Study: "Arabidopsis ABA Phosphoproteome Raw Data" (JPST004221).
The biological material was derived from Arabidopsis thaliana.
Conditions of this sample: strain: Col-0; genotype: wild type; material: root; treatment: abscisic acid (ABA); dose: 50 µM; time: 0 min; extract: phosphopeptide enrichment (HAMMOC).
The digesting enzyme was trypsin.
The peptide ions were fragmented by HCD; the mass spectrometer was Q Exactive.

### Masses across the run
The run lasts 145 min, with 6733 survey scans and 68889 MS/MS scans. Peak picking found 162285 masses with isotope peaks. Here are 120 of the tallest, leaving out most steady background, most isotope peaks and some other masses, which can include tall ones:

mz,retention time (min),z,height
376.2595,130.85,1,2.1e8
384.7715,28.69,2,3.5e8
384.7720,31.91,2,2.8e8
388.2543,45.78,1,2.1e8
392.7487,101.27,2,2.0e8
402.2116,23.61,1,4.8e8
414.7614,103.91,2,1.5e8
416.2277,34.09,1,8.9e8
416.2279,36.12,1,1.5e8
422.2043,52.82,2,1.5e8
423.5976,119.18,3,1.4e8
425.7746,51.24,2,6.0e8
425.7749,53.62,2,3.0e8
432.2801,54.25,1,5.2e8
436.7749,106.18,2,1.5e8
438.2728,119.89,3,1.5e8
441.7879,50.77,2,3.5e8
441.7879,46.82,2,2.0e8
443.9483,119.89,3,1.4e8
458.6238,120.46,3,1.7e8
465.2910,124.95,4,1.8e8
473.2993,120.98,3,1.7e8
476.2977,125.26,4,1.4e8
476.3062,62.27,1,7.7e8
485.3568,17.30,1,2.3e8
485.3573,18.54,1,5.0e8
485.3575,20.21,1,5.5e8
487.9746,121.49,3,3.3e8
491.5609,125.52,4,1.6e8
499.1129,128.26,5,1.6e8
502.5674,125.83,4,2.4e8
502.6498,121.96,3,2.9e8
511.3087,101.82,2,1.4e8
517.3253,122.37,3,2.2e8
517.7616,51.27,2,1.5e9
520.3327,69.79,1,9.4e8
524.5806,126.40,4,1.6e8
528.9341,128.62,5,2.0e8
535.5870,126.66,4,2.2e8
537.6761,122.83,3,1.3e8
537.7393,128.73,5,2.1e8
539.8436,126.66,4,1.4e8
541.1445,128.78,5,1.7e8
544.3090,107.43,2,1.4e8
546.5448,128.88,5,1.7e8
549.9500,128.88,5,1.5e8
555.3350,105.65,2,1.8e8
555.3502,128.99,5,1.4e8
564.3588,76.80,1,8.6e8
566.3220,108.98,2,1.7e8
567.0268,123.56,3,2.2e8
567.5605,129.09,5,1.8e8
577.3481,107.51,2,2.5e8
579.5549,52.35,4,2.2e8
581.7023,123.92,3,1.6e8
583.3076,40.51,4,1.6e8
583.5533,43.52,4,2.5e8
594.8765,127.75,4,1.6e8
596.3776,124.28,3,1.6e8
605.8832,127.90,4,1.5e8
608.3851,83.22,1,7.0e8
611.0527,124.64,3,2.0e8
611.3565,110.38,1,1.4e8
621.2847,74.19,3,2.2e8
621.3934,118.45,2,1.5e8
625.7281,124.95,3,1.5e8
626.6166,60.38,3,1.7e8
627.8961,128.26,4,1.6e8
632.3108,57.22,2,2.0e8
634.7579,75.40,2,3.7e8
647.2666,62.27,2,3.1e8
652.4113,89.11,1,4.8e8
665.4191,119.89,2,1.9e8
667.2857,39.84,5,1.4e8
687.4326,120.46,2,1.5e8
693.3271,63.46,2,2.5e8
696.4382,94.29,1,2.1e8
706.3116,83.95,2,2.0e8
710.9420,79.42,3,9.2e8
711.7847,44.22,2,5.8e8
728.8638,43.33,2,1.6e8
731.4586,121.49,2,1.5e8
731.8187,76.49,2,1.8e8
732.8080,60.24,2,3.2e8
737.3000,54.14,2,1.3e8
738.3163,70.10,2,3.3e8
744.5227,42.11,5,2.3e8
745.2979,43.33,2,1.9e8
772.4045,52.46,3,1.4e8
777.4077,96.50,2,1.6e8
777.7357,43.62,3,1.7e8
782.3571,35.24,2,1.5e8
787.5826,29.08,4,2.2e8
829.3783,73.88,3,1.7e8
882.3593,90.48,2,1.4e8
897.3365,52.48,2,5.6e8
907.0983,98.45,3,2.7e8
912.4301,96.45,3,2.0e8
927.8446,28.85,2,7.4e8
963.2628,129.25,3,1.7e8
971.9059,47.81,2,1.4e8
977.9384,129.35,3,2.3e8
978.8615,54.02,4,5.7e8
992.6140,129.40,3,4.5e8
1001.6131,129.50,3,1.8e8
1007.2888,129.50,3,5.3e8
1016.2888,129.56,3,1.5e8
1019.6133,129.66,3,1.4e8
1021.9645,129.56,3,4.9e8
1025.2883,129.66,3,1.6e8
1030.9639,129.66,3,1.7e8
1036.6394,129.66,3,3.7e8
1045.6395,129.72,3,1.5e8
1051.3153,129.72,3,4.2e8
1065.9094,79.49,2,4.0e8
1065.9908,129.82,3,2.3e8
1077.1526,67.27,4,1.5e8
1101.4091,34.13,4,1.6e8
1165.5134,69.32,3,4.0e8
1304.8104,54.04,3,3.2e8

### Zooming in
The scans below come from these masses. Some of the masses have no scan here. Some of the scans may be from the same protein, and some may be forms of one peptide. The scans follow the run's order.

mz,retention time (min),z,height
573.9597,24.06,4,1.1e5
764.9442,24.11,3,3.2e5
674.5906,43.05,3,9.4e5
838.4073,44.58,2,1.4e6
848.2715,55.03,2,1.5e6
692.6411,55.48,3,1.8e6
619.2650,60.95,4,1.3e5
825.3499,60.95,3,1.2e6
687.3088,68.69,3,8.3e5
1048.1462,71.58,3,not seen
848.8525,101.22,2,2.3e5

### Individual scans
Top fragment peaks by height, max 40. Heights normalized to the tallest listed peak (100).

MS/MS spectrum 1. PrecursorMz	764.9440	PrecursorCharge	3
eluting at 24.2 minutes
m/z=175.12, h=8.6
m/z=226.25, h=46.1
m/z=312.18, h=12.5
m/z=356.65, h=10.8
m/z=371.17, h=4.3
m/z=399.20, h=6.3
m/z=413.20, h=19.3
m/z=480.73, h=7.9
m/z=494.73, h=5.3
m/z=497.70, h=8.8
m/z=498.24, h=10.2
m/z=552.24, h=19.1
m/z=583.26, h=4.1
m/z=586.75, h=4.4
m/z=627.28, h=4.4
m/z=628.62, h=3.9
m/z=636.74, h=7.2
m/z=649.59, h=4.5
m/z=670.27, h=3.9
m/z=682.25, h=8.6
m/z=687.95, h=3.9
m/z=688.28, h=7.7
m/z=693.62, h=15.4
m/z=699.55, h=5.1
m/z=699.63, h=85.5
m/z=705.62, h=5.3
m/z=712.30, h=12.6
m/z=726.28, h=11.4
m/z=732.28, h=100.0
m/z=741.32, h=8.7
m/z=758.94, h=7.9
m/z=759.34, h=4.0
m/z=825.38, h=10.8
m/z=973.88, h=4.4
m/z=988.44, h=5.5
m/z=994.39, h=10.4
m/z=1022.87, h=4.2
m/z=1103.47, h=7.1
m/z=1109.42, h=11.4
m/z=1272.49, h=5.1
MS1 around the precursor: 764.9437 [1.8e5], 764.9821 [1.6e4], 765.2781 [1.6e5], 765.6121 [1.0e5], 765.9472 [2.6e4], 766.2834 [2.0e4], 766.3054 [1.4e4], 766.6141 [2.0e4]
Assignment: SSDRHELYDS[+79.9663]S[+79.9663]DNEGEHR
Posterior probability: 99%
Protein: SURP motif domain-containing protein (Q9FLQ1)
Peak annotations:
m/z=175.12, h=8.6, annotation=y1
m/z=226.25, h=46.1, annotation=?
m/z=312.18, h=12.5, annotation=y2
m/z=356.65, h=10.8, annotation=b6++
m/z=371.17, h=4.3, annotation=y6++
m/z=399.20, h=6.3, annotation=?
m/z=413.20, h=19.3, annotation=b7++
m/z=480.73, h=7.9, annotation=?
m/z=494.73, h=5.3, annotation=b8++
m/z=497.70, h=8.8, annotation=?
m/z=498.24, h=10.2, annotation=y4
m/z=552.24, h=19.1, annotation=b9++
m/z=583.26, h=4.1, annotation=b5
m/z=586.75, h=4.4, annotation=b10-H3PO4++
m/z=627.28, h=4.4, annotation=y5
m/z=628.62, h=3.9, annotation=?
m/z=636.74, h=7.2, annotation=?
m/z=649.59, h=4.5, annotation=?
m/z=670.27, h=3.9, annotation=?
m/z=682.25, h=8.6, annotation=?
m/z=687.95, h=3.9, annotation=?
m/z=688.28, h=7.7, annotation=?
m/z=693.62, h=15.4, annotation=?
m/z=699.55, h=5.1, annotation=?
m/z=699.63, h=85.5, annotation=?
m/z=705.62, h=5.3, annotation=?
m/z=712.30, h=12.6, annotation=b6
m/z=726.28, h=11.4, annotation=?
m/z=732.28, h=100.0, annotation=p-H3PO4+++
m/z=741.32, h=8.7, annotation=y6
m/z=758.94, h=7.9, annotation=p-H2O+++
m/z=759.34, h=4.0, annotation=?
m/z=825.38, h=10.8, annotation=b7
m/z=973.88, h=4.4, annotation=?
m/z=988.44, h=5.5, annotation=b8
m/z=994.39, h=10.4, annotation=?
m/z=1022.87, h=4.2, annotation=?
m/z=1103.47, h=7.1, annotation=b9
m/z=1109.42, h=11.4, annotation=?
m/z=1272.49, h=5.1, annotation=?

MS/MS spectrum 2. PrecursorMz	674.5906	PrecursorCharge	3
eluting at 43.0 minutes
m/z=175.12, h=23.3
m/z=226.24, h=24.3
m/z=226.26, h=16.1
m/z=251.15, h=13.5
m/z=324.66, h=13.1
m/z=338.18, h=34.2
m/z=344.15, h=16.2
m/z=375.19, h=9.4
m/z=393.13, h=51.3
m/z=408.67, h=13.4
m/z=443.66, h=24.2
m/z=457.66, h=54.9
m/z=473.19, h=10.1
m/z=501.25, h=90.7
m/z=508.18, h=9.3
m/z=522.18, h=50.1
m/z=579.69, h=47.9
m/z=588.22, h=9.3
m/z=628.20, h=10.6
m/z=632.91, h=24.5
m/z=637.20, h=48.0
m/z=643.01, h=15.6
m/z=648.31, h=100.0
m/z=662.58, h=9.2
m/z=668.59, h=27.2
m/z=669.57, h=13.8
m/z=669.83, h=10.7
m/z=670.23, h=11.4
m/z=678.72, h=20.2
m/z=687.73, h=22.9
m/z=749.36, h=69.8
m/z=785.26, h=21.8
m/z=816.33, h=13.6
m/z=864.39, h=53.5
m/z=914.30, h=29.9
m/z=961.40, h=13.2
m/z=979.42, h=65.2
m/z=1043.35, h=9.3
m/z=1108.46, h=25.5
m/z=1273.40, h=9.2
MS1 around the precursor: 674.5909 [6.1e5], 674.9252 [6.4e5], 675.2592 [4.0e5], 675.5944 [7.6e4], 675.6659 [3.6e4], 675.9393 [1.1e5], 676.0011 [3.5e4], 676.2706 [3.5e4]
Assignment: IHHS[+79.9663]DDEEDDTFYYR
Posterior probability: 99%
Protein: U11/U12 small nuclear ribonucleoprotein 31 kDa protein (SNRNP31, Q9CAE4)
Peak annotations:
m/z=175.12, h=23.3, annotation=y1
m/z=226.24, h=24.3, annotation=?
m/z=226.26, h=16.1, annotation=?
m/z=251.15, h=13.5, annotation=b2
m/z=324.66, h=13.1, annotation=y4++
m/z=338.18, h=34.2, annotation=y2
m/z=344.15, h=16.2, annotation=b6-H3PO4++
m/z=375.19, h=9.4, annotation=y5++
m/z=393.13, h=51.3, annotation=b6++
m/z=408.67, h=13.4, annotation=b7-H3PO4++
m/z=443.66, h=24.2, annotation=?
m/z=457.66, h=54.9, annotation=b7++
m/z=473.19, h=10.1, annotation=b8-H3PO4++
m/z=501.25, h=90.7, annotation=y3
m/z=508.18, h=9.3, annotation=?
m/z=522.18, h=50.1, annotation=b8++
m/z=579.69, h=47.9, annotation=b9++
m/z=588.22, h=9.3, annotation=b10-H3PO4++
m/z=628.20, h=10.6, annotation=b10-H2O++
m/z=632.91, h=24.5, annotation=?
m/z=637.20, h=48.0, annotation=b10++
m/z=643.01, h=15.6, annotation=?
m/z=648.31, h=100.0, annotation=y4
m/z=662.58, h=9.2, annotation=?
m/z=668.59, h=27.2, annotation=p-H2O+++
m/z=669.57, h=13.8, annotation=?
m/z=669.83, h=10.7, annotation=?
m/z=670.23, h=11.4, annotation=?
m/z=678.72, h=20.2, annotation=b11-H2O++
m/z=687.73, h=22.9, annotation=b11++
m/z=749.36, h=69.8, annotation=y5
m/z=785.26, h=21.8, annotation=b6
m/z=816.33, h=13.6, annotation=b7-H3PO4
m/z=864.39, h=53.5, annotation=y6
m/z=914.30, h=29.9, annotation=b7
m/z=961.40, h=13.2, annotation=y7-H2O
m/z=979.42, h=65.2, annotation=y7
m/z=1043.35, h=9.3, annotation=b8
m/z=1108.46, h=25.5, annotation=y8
m/z=1273.40, h=9.2, annotation=b10

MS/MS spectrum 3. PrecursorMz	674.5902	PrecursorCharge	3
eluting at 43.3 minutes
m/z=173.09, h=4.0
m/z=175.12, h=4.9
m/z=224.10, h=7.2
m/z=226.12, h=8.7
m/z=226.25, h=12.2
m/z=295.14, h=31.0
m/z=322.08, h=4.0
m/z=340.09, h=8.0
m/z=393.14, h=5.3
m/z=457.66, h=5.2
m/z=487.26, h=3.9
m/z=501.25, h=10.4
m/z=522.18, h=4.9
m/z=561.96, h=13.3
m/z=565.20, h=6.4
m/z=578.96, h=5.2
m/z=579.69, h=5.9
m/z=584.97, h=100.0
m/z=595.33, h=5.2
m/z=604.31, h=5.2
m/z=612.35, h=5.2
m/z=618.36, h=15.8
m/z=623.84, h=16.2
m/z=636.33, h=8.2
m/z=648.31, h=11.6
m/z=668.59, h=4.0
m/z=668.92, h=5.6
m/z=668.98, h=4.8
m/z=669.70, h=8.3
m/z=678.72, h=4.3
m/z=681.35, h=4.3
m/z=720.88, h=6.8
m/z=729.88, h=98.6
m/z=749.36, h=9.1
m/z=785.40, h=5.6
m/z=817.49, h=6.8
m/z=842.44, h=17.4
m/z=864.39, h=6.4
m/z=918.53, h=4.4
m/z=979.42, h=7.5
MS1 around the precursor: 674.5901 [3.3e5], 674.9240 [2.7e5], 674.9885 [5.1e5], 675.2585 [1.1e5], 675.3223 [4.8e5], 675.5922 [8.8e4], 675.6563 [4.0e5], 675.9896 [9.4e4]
The same precursor as scan 2 and at about the same time. Shared peaks include that scan's b8++, b9++, y1, y3, y4, y5, y6 and y7.
Assignment: IHHS[+79.9663]DDEEDDTFYYR
Posterior probability: 99%
Protein: U11/U12 small nuclear ribonucleoprotein 31 kDa protein (SNRNP31, Q9CAE4)
Peak annotations:
m/z=173.09, h=4.0, annotation=?
m/z=175.12, h=4.9, annotation=y1
m/z=224.10, h=7.2, annotation=?
m/z=226.12, h=8.7, annotation=?
m/z=226.25, h=12.2, annotation=?
m/z=295.14, h=31.0, annotation=?
m/z=322.08, h=4.0, annotation=?
m/z=340.09, h=8.0, annotation=?
m/z=393.14, h=5.3, annotation=b6++
m/z=457.66, h=5.2, annotation=b7++
m/z=487.26, h=3.9, annotation=?
m/z=501.25, h=10.4, annotation=y3
m/z=522.18, h=4.9, annotation=b8++
m/z=561.96, h=13.3, annotation=?
m/z=565.20, h=6.4, annotation=?
m/z=578.96, h=5.2, annotation=?
m/z=579.69, h=5.9, annotation=b9++
m/z=584.97, h=100.0, annotation=?
m/z=595.33, h=5.2, annotation=?
m/z=604.31, h=5.2, annotation=?
m/z=612.35, h=5.2, annotation=?
m/z=618.36, h=15.8, annotation=?
m/z=623.84, h=16.2, annotation=?
m/z=636.33, h=8.2, annotation=?
m/z=648.31, h=11.6, annotation=y4
m/z=668.59, h=4.0, annotation=p-H2O+++
m/z=668.92, h=5.6, annotation=p-NH3+++
m/z=668.98, h=4.8, annotation=?
m/z=669.70, h=8.3, annotation=?
m/z=678.72, h=4.3, annotation=b11-H2O++
m/z=681.35, h=4.3, annotation=?
m/z=720.88, h=6.8, annotation=?
m/z=729.88, h=98.6, annotation=?
m/z=749.36, h=9.1, annotation=y5
m/z=785.40, h=5.6, annotation=?
m/z=817.49, h=6.8, annotation=?
m/z=842.44, h=17.4, annotation=?
m/z=864.39, h=6.4, annotation=y6
m/z=918.53, h=4.4, annotation=?
m/z=979.42, h=7.5, annotation=y7

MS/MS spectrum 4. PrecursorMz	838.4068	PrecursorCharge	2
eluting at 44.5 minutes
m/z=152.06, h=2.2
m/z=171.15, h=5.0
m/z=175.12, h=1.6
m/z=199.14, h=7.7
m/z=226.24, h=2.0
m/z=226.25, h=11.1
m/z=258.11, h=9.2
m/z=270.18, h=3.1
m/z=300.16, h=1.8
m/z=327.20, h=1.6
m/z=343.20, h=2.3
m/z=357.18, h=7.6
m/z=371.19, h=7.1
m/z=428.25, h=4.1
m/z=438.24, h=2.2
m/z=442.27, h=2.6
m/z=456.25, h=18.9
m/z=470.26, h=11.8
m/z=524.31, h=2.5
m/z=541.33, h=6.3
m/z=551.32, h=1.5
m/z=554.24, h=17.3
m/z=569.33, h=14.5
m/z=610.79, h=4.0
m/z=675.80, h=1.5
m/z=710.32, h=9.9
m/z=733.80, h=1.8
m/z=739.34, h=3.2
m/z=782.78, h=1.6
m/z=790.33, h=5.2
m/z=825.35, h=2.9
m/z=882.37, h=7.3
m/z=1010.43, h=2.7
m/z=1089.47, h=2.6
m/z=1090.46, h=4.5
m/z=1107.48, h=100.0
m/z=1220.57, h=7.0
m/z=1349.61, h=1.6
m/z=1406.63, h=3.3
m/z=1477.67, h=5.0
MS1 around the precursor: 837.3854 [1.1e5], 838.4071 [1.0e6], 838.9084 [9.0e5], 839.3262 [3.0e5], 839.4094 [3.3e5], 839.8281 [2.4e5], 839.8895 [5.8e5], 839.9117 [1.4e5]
Assignment: VVAGEIPQGN[+0.9840]GNSYNR
Posterior probability: 98%
Protein: Transcription factor VIP1 (VIP1, Q9MA75)
Peak annotations:
m/z=152.06, h=2.2, annotation=?
m/z=171.15, h=5.0, annotation=a2
m/z=175.12, h=1.6, annotation=y1
m/z=199.14, h=7.7, annotation=b2
m/z=226.24, h=2.0, annotation=?
m/z=226.25, h=11.1, annotation=?
m/z=258.11, h=9.2, annotation=internal AGE
m/z=270.18, h=3.1, annotation=b3
m/z=300.16, h=1.8, annotation=internal GEI
m/z=327.20, h=1.6, annotation=b4
m/z=343.20, h=2.3, annotation=?
m/z=357.18, h=7.6, annotation=internal VAGE
m/z=371.19, h=7.1, annotation=internal AGEI
m/z=428.25, h=4.1, annotation=a5
m/z=438.24, h=2.2, annotation=b5-H2O
m/z=442.27, h=2.6, annotation=?
m/z=456.25, h=18.9, annotation=b5
m/z=470.26, h=11.8, annotation=?
m/z=524.31, h=2.5, annotation=?
m/z=541.33, h=6.3, annotation=a6
m/z=551.32, h=1.5, annotation=b6-H2O
m/z=554.24, h=17.3, annotation=y10++
m/z=569.33, h=14.5, annotation=b6
m/z=610.79, h=4.0, annotation=y11++
m/z=675.80, h=1.5, annotation=?
m/z=710.32, h=9.9, annotation=y6
m/z=733.80, h=1.8, annotation=?
m/z=739.34, h=3.2, annotation=y14++
m/z=782.78, h=1.6, annotation=?
m/z=790.33, h=5.2, annotation=?
m/z=825.35, h=2.9, annotation=y7
m/z=882.37, h=7.3, annotation=y8
m/z=1010.43, h=2.7, annotation=y9
m/z=1089.47, h=2.6, annotation=y10-H2O
m/z=1090.46, h=4.5, annotation=y10-NH3
m/z=1107.48, h=100.0, annotation=y10
m/z=1220.57, h=7.0, annotation=y11
m/z=1349.61, h=1.6, annotation=y12
m/z=1406.63, h=3.3, annotation=y13
m/z=1477.67, h=5.0, annotation=y14

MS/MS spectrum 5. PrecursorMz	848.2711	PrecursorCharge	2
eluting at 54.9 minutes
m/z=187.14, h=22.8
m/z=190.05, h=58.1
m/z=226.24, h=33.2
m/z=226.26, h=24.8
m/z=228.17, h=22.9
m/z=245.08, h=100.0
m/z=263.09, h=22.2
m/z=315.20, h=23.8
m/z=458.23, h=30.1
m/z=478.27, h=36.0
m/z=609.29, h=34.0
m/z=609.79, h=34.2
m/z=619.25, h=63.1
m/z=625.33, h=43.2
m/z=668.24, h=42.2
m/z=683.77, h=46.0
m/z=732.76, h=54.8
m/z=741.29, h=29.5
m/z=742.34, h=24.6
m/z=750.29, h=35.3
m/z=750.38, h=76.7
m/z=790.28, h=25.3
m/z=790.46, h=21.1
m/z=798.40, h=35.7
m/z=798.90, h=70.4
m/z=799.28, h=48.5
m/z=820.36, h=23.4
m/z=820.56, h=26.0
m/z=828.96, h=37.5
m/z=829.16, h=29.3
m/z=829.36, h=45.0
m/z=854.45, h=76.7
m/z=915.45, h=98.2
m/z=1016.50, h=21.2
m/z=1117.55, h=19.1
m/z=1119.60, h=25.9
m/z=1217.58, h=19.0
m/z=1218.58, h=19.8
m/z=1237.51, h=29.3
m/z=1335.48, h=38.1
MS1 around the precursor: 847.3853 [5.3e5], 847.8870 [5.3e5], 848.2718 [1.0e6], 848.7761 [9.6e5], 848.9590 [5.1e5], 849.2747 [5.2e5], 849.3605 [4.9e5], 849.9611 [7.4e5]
Assignment: KVSYFS[+79.9663]DES[+79.9663]DDED
Posterior probability: 99%
Protein: U11/U12 small nuclear ribonucleoprotein 31 kDa protein (SNRNP31, Q9CAE4)
Peak annotations:
m/z=187.14, h=22.8, annotation=?
m/z=190.05, h=58.1, annotation=?
m/z=226.24, h=33.2, annotation=?
m/z=226.26, h=24.8, annotation=?
m/z=228.17, h=22.9, annotation=b2
m/z=245.08, h=100.0, annotation=y2-H2O
m/z=263.09, h=22.2, annotation=y2
m/z=315.20, h=23.8, annotation=b3
m/z=458.23, h=30.1, annotation=?
m/z=478.27, h=36.0, annotation=b4
m/z=609.29, h=34.0, annotation=?
m/z=609.79, h=34.2, annotation=?
m/z=619.25, h=63.1, annotation=?
m/z=625.33, h=43.2, annotation=b5
m/z=668.24, h=42.2, annotation=b11-H3PO4++
m/z=683.77, h=46.0, annotation=?
m/z=732.76, h=54.8, annotation=b12-H3PO4++
m/z=741.29, h=29.5, annotation=?
m/z=742.34, h=24.6, annotation=?
m/z=750.29, h=35.3, annotation=?
m/z=750.38, h=76.7, annotation=?
m/z=790.28, h=25.3, annotation=?
m/z=790.46, h=21.1, annotation=?
m/z=798.40, h=35.7, annotation=?
m/z=798.90, h=70.4, annotation=?
m/z=799.28, h=48.5, annotation=p-H3PO4++
m/z=820.36, h=23.4, annotation=?
m/z=820.56, h=26.0, annotation=?
m/z=828.96, h=37.5, annotation=?
m/z=829.16, h=29.3, annotation=?
m/z=829.36, h=45.0, annotation=?
m/z=854.45, h=76.7, annotation=?
m/z=915.45, h=98.2, annotation=?
m/z=1016.50, h=21.2, annotation=?
m/z=1117.55, h=19.1, annotation=?
m/z=1119.60, h=25.9, annotation=?
m/z=1217.58, h=19.0, annotation=?
m/z=1218.58, h=19.8, annotation=?
m/z=1237.51, h=29.3, annotation=?
m/z=1335.48, h=38.1, annotation=b11-H3PO4

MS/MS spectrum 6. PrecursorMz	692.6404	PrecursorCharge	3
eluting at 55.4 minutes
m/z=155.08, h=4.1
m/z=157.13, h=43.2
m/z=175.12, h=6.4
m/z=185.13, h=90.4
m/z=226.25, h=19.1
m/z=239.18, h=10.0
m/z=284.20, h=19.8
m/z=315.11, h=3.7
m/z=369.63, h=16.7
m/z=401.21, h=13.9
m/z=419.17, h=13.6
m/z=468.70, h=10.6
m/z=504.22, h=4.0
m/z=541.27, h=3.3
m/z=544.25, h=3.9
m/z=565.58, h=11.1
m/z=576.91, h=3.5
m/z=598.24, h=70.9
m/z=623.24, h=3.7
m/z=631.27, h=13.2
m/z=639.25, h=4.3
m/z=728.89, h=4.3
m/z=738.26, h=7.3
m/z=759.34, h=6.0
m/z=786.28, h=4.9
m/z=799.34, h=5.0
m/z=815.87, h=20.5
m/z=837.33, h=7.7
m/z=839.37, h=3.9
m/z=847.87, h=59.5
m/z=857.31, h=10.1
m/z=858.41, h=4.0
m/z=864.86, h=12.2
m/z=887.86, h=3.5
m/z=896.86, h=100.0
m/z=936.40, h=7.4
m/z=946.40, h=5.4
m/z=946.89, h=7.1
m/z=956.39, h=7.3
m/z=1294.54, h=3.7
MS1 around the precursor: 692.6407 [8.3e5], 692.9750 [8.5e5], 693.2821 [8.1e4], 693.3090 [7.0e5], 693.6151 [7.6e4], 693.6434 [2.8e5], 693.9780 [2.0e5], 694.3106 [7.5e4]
Assignment: ALVPGC[+57.0215]GGGHDVVAM[+15.9949]AS[+79.9663]PER
Posterior probability: 90%
Protein: Thiocyanate methyltransferase 1 (HOL1, Q0WP12)
Peak annotations:
m/z=155.08, h=4.1, annotation=internal PG
m/z=157.13, h=43.2, annotation=a2
m/z=175.12, h=6.4, annotation=y1
m/z=185.13, h=90.4, annotation=b2
m/z=226.25, h=19.1, annotation=?
m/z=239.18, h=10.0, annotation=?
m/z=284.20, h=19.8, annotation=b3
m/z=315.11, h=3.7, annotation=internal PGC[+57.0215]
m/z=369.63, h=16.7, annotation=?
m/z=401.21, h=13.9, annotation=y3
m/z=419.17, h=13.6, annotation=?
m/z=468.70, h=10.6, annotation=?
m/z=504.22, h=4.0, annotation=?
m/z=541.27, h=3.3, annotation=y5-H3PO4
m/z=544.25, h=3.9, annotation=?
m/z=565.58, h=11.1, annotation=?
m/z=576.91, h=3.5, annotation=?
m/z=598.24, h=70.9, annotation=y17+++
m/z=623.24, h=3.7, annotation=?
m/z=631.27, h=13.2, annotation=y18+++
m/z=639.25, h=4.3, annotation=y5
m/z=728.89, h=4.3, annotation=?
m/z=738.26, h=7.3, annotation=?
m/z=759.34, h=6.0, annotation=y7-H3PO4
m/z=786.28, h=4.9, annotation=y6
m/z=799.34, h=5.0, annotation=y16-H3PO4++
m/z=815.87, h=20.5, annotation=?
m/z=837.33, h=7.7, annotation=?
m/z=839.37, h=3.9, annotation=?
m/z=847.87, h=59.5, annotation=y17-H3PO4++
m/z=857.31, h=10.1, annotation=?
m/z=858.41, h=4.0, annotation=y8-H3PO4
m/z=864.86, h=12.2, annotation=y17-CH4SO++
m/z=887.86, h=3.5, annotation=y17-H2O++
m/z=896.86, h=100.0, annotation=y17++
m/z=936.40, h=7.4, annotation=?
m/z=946.40, h=5.4, annotation=y18++
m/z=946.89, h=7.1, annotation=y18++ iso1
m/z=956.39, h=7.3, annotation=y8
m/z=1294.54, h=3.7, annotation=?

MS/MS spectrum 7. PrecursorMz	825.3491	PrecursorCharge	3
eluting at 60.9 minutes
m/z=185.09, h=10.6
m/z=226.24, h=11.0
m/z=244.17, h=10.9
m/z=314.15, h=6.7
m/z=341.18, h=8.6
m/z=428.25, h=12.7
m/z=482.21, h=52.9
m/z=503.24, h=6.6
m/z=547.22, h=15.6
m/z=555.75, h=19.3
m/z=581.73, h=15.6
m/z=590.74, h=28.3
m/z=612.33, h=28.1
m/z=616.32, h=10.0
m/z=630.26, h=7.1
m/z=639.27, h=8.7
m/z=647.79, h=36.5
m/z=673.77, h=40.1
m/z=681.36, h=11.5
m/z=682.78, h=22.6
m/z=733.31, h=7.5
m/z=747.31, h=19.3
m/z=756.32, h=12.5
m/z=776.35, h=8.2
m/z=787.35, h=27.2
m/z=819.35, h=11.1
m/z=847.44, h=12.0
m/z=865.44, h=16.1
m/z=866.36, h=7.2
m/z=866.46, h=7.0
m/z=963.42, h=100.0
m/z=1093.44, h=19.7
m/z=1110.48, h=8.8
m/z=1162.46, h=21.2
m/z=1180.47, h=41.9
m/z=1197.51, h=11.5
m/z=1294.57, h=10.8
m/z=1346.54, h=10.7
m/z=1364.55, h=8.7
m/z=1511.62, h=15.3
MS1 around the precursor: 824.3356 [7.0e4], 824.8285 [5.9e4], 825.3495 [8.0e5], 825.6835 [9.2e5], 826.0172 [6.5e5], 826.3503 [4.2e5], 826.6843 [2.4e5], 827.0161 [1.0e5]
Assignment: DIHHLC[+57.0215]SDDSPSFPSS[+79.9663]PSPSPK
Posterior probability: 95%
Protein: Glutaredoxin domain-containing protein (At5g58530, A0A178UBD7)
Peak annotations:
m/z=185.09, h=10.6, annotation=internal SP
m/z=226.24, h=11.0, annotation=?
m/z=244.17, h=10.9, annotation=y2
m/z=314.15, h=6.7, annotation=?
m/z=341.18, h=8.6, annotation=y7-H3PO4++
m/z=428.25, h=12.7, annotation=y4
m/z=482.21, h=52.9, annotation=y9++
m/z=503.24, h=6.6, annotation=b4
m/z=547.22, h=15.6, annotation=b9++
m/z=555.75, h=19.3, annotation=y10++
m/z=581.73, h=15.6, annotation=b10-H2O++
m/z=590.74, h=28.3, annotation=b10++
m/z=612.33, h=28.1, annotation=y6
m/z=616.32, h=10.0, annotation=b5
m/z=630.26, h=7.1, annotation=b11-H2O++
m/z=639.27, h=8.7, annotation=b11++
m/z=647.79, h=36.5, annotation=y12++
m/z=673.77, h=40.1, annotation=b12-H2O++
m/z=681.36, h=11.5, annotation=y7-H3PO4
m/z=682.78, h=22.6, annotation=b12++
m/z=733.31, h=7.5, annotation=?
m/z=747.31, h=19.3, annotation=b13-H2O++
m/z=756.32, h=12.5, annotation=b13++
m/z=776.35, h=8.2, annotation=b6
m/z=787.35, h=27.2, annotation=?
m/z=819.35, h=11.1, annotation=p-H2O+++
m/z=847.44, h=12.0, annotation=?
m/z=865.44, h=16.1, annotation=y9-H3PO4
m/z=866.36, h=7.2, annotation=?
m/z=866.46, h=7.0, annotation=?
m/z=963.42, h=100.0, annotation=y9
m/z=1093.44, h=19.7, annotation=b9
m/z=1110.48, h=8.8, annotation=y10
m/z=1162.46, h=21.2, annotation=b10-H2O
m/z=1180.47, h=41.9, annotation=b10
m/z=1197.51, h=11.5, annotation=y11
m/z=1294.57, h=10.8, annotation=y12
m/z=1346.54, h=10.7, annotation=b12-H2O
m/z=1364.55, h=8.7, annotation=b12
m/z=1511.62, h=15.3, annotation=b13

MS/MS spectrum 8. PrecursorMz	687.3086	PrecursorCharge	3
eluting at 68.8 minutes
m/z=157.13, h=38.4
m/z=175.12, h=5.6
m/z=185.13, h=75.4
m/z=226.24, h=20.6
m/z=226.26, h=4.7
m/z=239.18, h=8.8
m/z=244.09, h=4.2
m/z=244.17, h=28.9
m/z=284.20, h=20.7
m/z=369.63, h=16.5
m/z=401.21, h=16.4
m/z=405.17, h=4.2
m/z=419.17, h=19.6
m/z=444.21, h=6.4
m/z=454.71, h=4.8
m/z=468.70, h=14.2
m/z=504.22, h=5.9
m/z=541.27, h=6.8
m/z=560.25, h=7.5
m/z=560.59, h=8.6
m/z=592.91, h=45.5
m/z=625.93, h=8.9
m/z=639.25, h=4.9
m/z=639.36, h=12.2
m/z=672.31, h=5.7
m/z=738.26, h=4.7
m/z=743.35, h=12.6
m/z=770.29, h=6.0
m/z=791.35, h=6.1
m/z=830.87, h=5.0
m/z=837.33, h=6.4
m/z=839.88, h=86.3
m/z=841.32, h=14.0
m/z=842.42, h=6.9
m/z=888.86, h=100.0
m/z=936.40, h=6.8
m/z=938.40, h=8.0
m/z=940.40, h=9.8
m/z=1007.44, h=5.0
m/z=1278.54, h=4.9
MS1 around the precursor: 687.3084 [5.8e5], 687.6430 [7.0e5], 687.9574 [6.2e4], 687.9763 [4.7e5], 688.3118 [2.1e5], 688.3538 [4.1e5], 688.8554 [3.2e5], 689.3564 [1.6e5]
Compared with scan 6, this peptide measures about 16.00 Da lighter. The peaks in common include scan 6's b2, b3, y1, y3 and y5. Shifted by that mass, divided by the ion's charge: scan 6's y6 to 770.29, y8 to 940.40, y17++ to 888.86, y17+++ to 592.91, y18++ to 938.40.
Assignment: ALVPGC[+57.0215]GGGHDVVAMAS[+79.9663]PER
Posterior probability: 90%
Protein: Thiocyanate methyltransferase 1 (HOL1, Q0WP12)
Peak annotations:
m/z=157.13, h=38.4, annotation=a2
m/z=175.12, h=5.6, annotation=y1
m/z=185.13, h=75.4, annotation=b2
m/z=226.24, h=20.6, annotation=?
m/z=226.26, h=4.7, annotation=?
m/z=239.18, h=8.8, annotation=?
m/z=244.09, h=4.2, annotation=?
m/z=244.17, h=28.9, annotation=?
m/z=284.20, h=20.7, annotation=b3
m/z=369.63, h=16.5, annotation=?
m/z=401.21, h=16.4, annotation=y3
m/z=405.17, h=4.2, annotation=?
m/z=419.17, h=19.6, annotation=?
m/z=444.21, h=6.4, annotation=?
m/z=454.71, h=4.8, annotation=?
m/z=468.70, h=14.2, annotation=?
m/z=504.22, h=5.9, annotation=?
m/z=541.27, h=6.8, annotation=y5-H3PO4
m/z=560.25, h=7.5, annotation=?
m/z=560.59, h=8.6, annotation=?
m/z=592.91, h=45.5, annotation=y17+++
m/z=625.93, h=8.9, annotation=y18+++
m/z=639.25, h=4.9, annotation=y5
m/z=639.36, h=12.2, annotation=?
m/z=672.31, h=5.7, annotation=y6-H3PO4
m/z=738.26, h=4.7, annotation=?
m/z=743.35, h=12.6, annotation=y7-H3PO4
m/z=770.29, h=6.0, annotation=y6
m/z=791.35, h=6.1, annotation=y16-H3PO4++
m/z=830.87, h=5.0, annotation=?
m/z=837.33, h=6.4, annotation=?
m/z=839.88, h=86.3, annotation=y17-H3PO4++
m/z=841.32, h=14.0, annotation=y7
m/z=842.42, h=6.9, annotation=y8-H3PO4
m/z=888.86, h=100.0, annotation=y17++
m/z=936.40, h=6.8, annotation=?
m/z=938.40, h=8.0, annotation=y18++
m/z=940.40, h=9.8, annotation=y8
m/z=1007.44, h=5.0, annotation=?
m/z=1278.54, h=4.9, annotation=?

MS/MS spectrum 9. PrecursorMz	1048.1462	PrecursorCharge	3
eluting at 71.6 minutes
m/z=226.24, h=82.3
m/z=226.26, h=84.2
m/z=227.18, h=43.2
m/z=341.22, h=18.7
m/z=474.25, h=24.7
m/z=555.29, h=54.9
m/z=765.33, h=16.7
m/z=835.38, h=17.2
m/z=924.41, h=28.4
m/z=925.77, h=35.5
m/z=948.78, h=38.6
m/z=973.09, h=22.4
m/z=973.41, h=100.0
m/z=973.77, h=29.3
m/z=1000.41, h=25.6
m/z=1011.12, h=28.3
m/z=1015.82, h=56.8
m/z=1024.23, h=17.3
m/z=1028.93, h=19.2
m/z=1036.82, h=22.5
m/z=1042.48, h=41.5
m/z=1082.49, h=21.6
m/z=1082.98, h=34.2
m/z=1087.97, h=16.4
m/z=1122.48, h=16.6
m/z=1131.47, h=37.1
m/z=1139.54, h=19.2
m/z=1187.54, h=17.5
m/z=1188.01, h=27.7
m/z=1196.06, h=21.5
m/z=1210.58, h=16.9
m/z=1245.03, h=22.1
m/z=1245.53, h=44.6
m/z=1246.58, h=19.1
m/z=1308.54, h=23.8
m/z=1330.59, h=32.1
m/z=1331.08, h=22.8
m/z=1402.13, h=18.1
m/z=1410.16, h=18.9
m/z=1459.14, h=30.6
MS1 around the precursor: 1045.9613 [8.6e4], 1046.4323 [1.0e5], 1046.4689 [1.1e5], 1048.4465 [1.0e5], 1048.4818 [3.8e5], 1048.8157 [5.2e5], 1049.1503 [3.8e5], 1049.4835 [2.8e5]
Assignment: LLNGSGLNLSTQPSNHSNGEATDLS[+79.9663]PSSHK
Posterior probability: 55%
Protein: Expressed protein (SLT1, O80926), if the peptide is right
Peak annotations:
m/z=226.24, h=82.3, annotation=?
m/z=226.26, h=84.2, annotation=?
m/z=227.18, h=43.2, annotation=b2
m/z=341.22, h=18.7, annotation=b3
m/z=474.25, h=24.7, annotation=?
m/z=555.29, h=54.9, annotation=y5
m/z=765.33, h=16.7, annotation=?
m/z=835.38, h=17.2, annotation=?
m/z=924.41, h=28.4, annotation=?
m/z=925.77, h=35.5, annotation=?
m/z=948.78, h=38.6, annotation=?
m/z=973.09, h=22.4, annotation=?
m/z=973.41, h=100.0, annotation=?
m/z=973.77, h=29.3, annotation=?
m/z=1000.41, h=25.6, annotation=?
m/z=1011.12, h=28.3, annotation=?
m/z=1015.82, h=56.8, annotation=?
m/z=1024.23, h=17.3, annotation=?
m/z=1028.93, h=19.2, annotation=?
m/z=1036.82, h=22.5, annotation=?
m/z=1042.48, h=41.5, annotation=p-NH3+++
m/z=1082.49, h=21.6, annotation=?
m/z=1082.98, h=34.2, annotation=?
m/z=1087.97, h=16.4, annotation=?
m/z=1122.48, h=16.6, annotation=y10
m/z=1131.47, h=37.1, annotation=?
m/z=1139.54, h=19.2, annotation=?
m/z=1187.54, h=17.5, annotation=?
m/z=1188.01, h=27.7, annotation=?
m/z=1196.06, h=21.5, annotation=?
m/z=1210.58, h=16.9, annotation=?
m/z=1245.03, h=22.1, annotation=?
m/z=1245.53, h=44.6, annotation=?
m/z=1246.58, h=19.1, annotation=?
m/z=1308.54, h=23.8, annotation=y12
m/z=1330.59, h=32.1, annotation=?
m/z=1331.08, h=22.8, annotation=?
m/z=1402.13, h=18.1, annotation=?
m/z=1410.16, h=18.9, annotation=?
m/z=1459.14, h=30.6, annotation=?

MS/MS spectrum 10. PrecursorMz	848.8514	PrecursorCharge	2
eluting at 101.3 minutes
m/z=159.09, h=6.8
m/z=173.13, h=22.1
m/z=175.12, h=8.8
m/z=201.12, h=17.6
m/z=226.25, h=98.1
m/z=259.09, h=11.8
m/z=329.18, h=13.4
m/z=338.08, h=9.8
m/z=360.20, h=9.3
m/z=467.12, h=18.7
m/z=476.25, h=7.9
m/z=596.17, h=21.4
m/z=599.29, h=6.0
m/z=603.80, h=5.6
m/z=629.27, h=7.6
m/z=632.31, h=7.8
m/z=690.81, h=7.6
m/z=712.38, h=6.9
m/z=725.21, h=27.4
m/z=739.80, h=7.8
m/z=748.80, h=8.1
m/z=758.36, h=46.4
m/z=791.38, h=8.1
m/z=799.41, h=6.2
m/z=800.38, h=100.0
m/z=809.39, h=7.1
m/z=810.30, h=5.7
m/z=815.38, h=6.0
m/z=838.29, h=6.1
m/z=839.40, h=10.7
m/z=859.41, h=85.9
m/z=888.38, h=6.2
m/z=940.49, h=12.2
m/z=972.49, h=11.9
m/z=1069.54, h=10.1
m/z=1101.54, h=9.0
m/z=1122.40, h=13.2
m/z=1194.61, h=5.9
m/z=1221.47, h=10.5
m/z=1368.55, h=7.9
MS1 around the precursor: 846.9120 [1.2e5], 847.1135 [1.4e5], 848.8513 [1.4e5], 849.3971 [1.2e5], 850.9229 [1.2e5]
Assignment: C[+47.9847]WEEEITPWDQGR
Posterior probability: 85%
Protein: Thiocyanate methyltransferase 1 (HOL1, Q0WP12)
Peak annotations:
m/z=159.09, h=6.8, annotation=W immonium
m/z=173.13, h=22.1, annotation=?
m/z=175.12, h=8.8, annotation=y1
m/z=201.12, h=17.6, annotation=?
m/z=226.25, h=98.1, annotation=?
m/z=259.09, h=11.8, annotation=?
m/z=329.18, h=13.4, annotation=?
m/z=338.08, h=9.8, annotation=b2
m/z=360.20, h=9.3, annotation=y3
m/z=467.12, h=18.7, annotation=b3
m/z=476.25, h=7.9, annotation=?
m/z=596.17, h=21.4, annotation=b4
m/z=599.29, h=6.0, annotation=?
m/z=603.80, h=5.6, annotation=?
m/z=629.27, h=7.6, annotation=?
m/z=632.31, h=7.8, annotation=?
m/z=690.81, h=7.6, annotation=?
m/z=712.38, h=6.9, annotation=?
m/z=725.21, h=27.4, annotation=b5
m/z=739.80, h=7.8, annotation=?
m/z=748.80, h=8.1, annotation=?
m/z=758.36, h=46.4, annotation=y6
m/z=791.38, h=8.1, annotation=?
m/z=799.41, h=6.2, annotation=?
m/z=800.38, h=100.0, annotation=?
m/z=809.39, h=7.1, annotation=?
m/z=810.30, h=5.7, annotation=a6
m/z=815.38, h=6.0, annotation=?
m/z=838.29, h=6.1, annotation=b6
m/z=839.40, h=10.7, annotation=?
m/z=859.41, h=85.9, annotation=y7
m/z=888.38, h=6.2, annotation=?
m/z=940.49, h=12.2, annotation=?
m/z=972.49, h=11.9, annotation=y8
m/z=1069.54, h=10.1, annotation=?
m/z=1101.54, h=9.0, annotation=y9
m/z=1122.40, h=13.2, annotation=?
m/z=1194.61, h=5.9, annotation=?
m/z=1221.47, h=10.5, annotation=?
m/z=1368.55, h=7.9, annotation=?

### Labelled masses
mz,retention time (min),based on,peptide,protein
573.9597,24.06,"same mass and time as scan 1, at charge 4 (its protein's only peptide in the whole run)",SSDRHELYDS[+79.9663]S[+79.9663]DNEGEHR,SURP motif domain-containing protein (Q9FLQ1) (rests on one peptide)
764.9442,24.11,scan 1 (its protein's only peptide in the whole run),SSDRHELYDS[+79.9663]S[+79.9663]DNEGEHR,SURP motif domain-containing protein (Q9FLQ1) (rests on one peptide)
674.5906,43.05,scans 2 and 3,IHHS[+79.9663]DDEEDDTFYYR,SNRNP31
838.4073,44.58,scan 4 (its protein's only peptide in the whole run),VVAGEIPQGN[+0.9840]GNSYNR,VIP1 (rests on one peptide)
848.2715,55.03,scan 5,KVSYFS[+79.9663]DES[+79.9663]DDED,SNRNP31
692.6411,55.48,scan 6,ALVPGC[+57.0215]GGGHDVVAM[+15.9949]AS[+79.9663]PER,HOL1
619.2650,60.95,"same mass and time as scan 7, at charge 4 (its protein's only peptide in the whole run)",DIHHLC[+57.0215]SDDSPSFPSS[+79.9663]PSPSPK,Glutaredoxin domain-containing protein (A0A178UBD7) (rests on one peptide)
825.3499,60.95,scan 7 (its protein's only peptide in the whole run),DIHHLC[+57.0215]SDDSPSFPSS[+79.9663]PSPSPK,Glutaredoxin domain-containing protein (A0A178UBD7) (rests on one peptide)
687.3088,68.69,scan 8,ALVPGC[+57.0215]GGGHDVVAMAS[+79.9663]PER,HOL1
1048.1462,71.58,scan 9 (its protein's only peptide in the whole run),LLNGSGLNLSTQPSNHSNGEATDLS[+79.9663]PSSHK (uncertain),"SLT1, if the peptide is right (rests on one peptide)"
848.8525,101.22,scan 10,C[+47.9847]WEEEITPWDQGR,HOL1

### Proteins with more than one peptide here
- Scans 2, 3 and 5: 2 peptides of U11/U12 small nuclear ribonucleoprotein 31 kDa protein (SNRNP31, Q9CAE4). These scans cover residues 6-20 and 249-261 of its 261 residues.
- Scans 6, 8 and 10: 2 peptides of Thiocyanate methyltransferase 1 (HOL1, Q0WP12). These scans cover residues 39-51 and 70-89 of its 227 residues.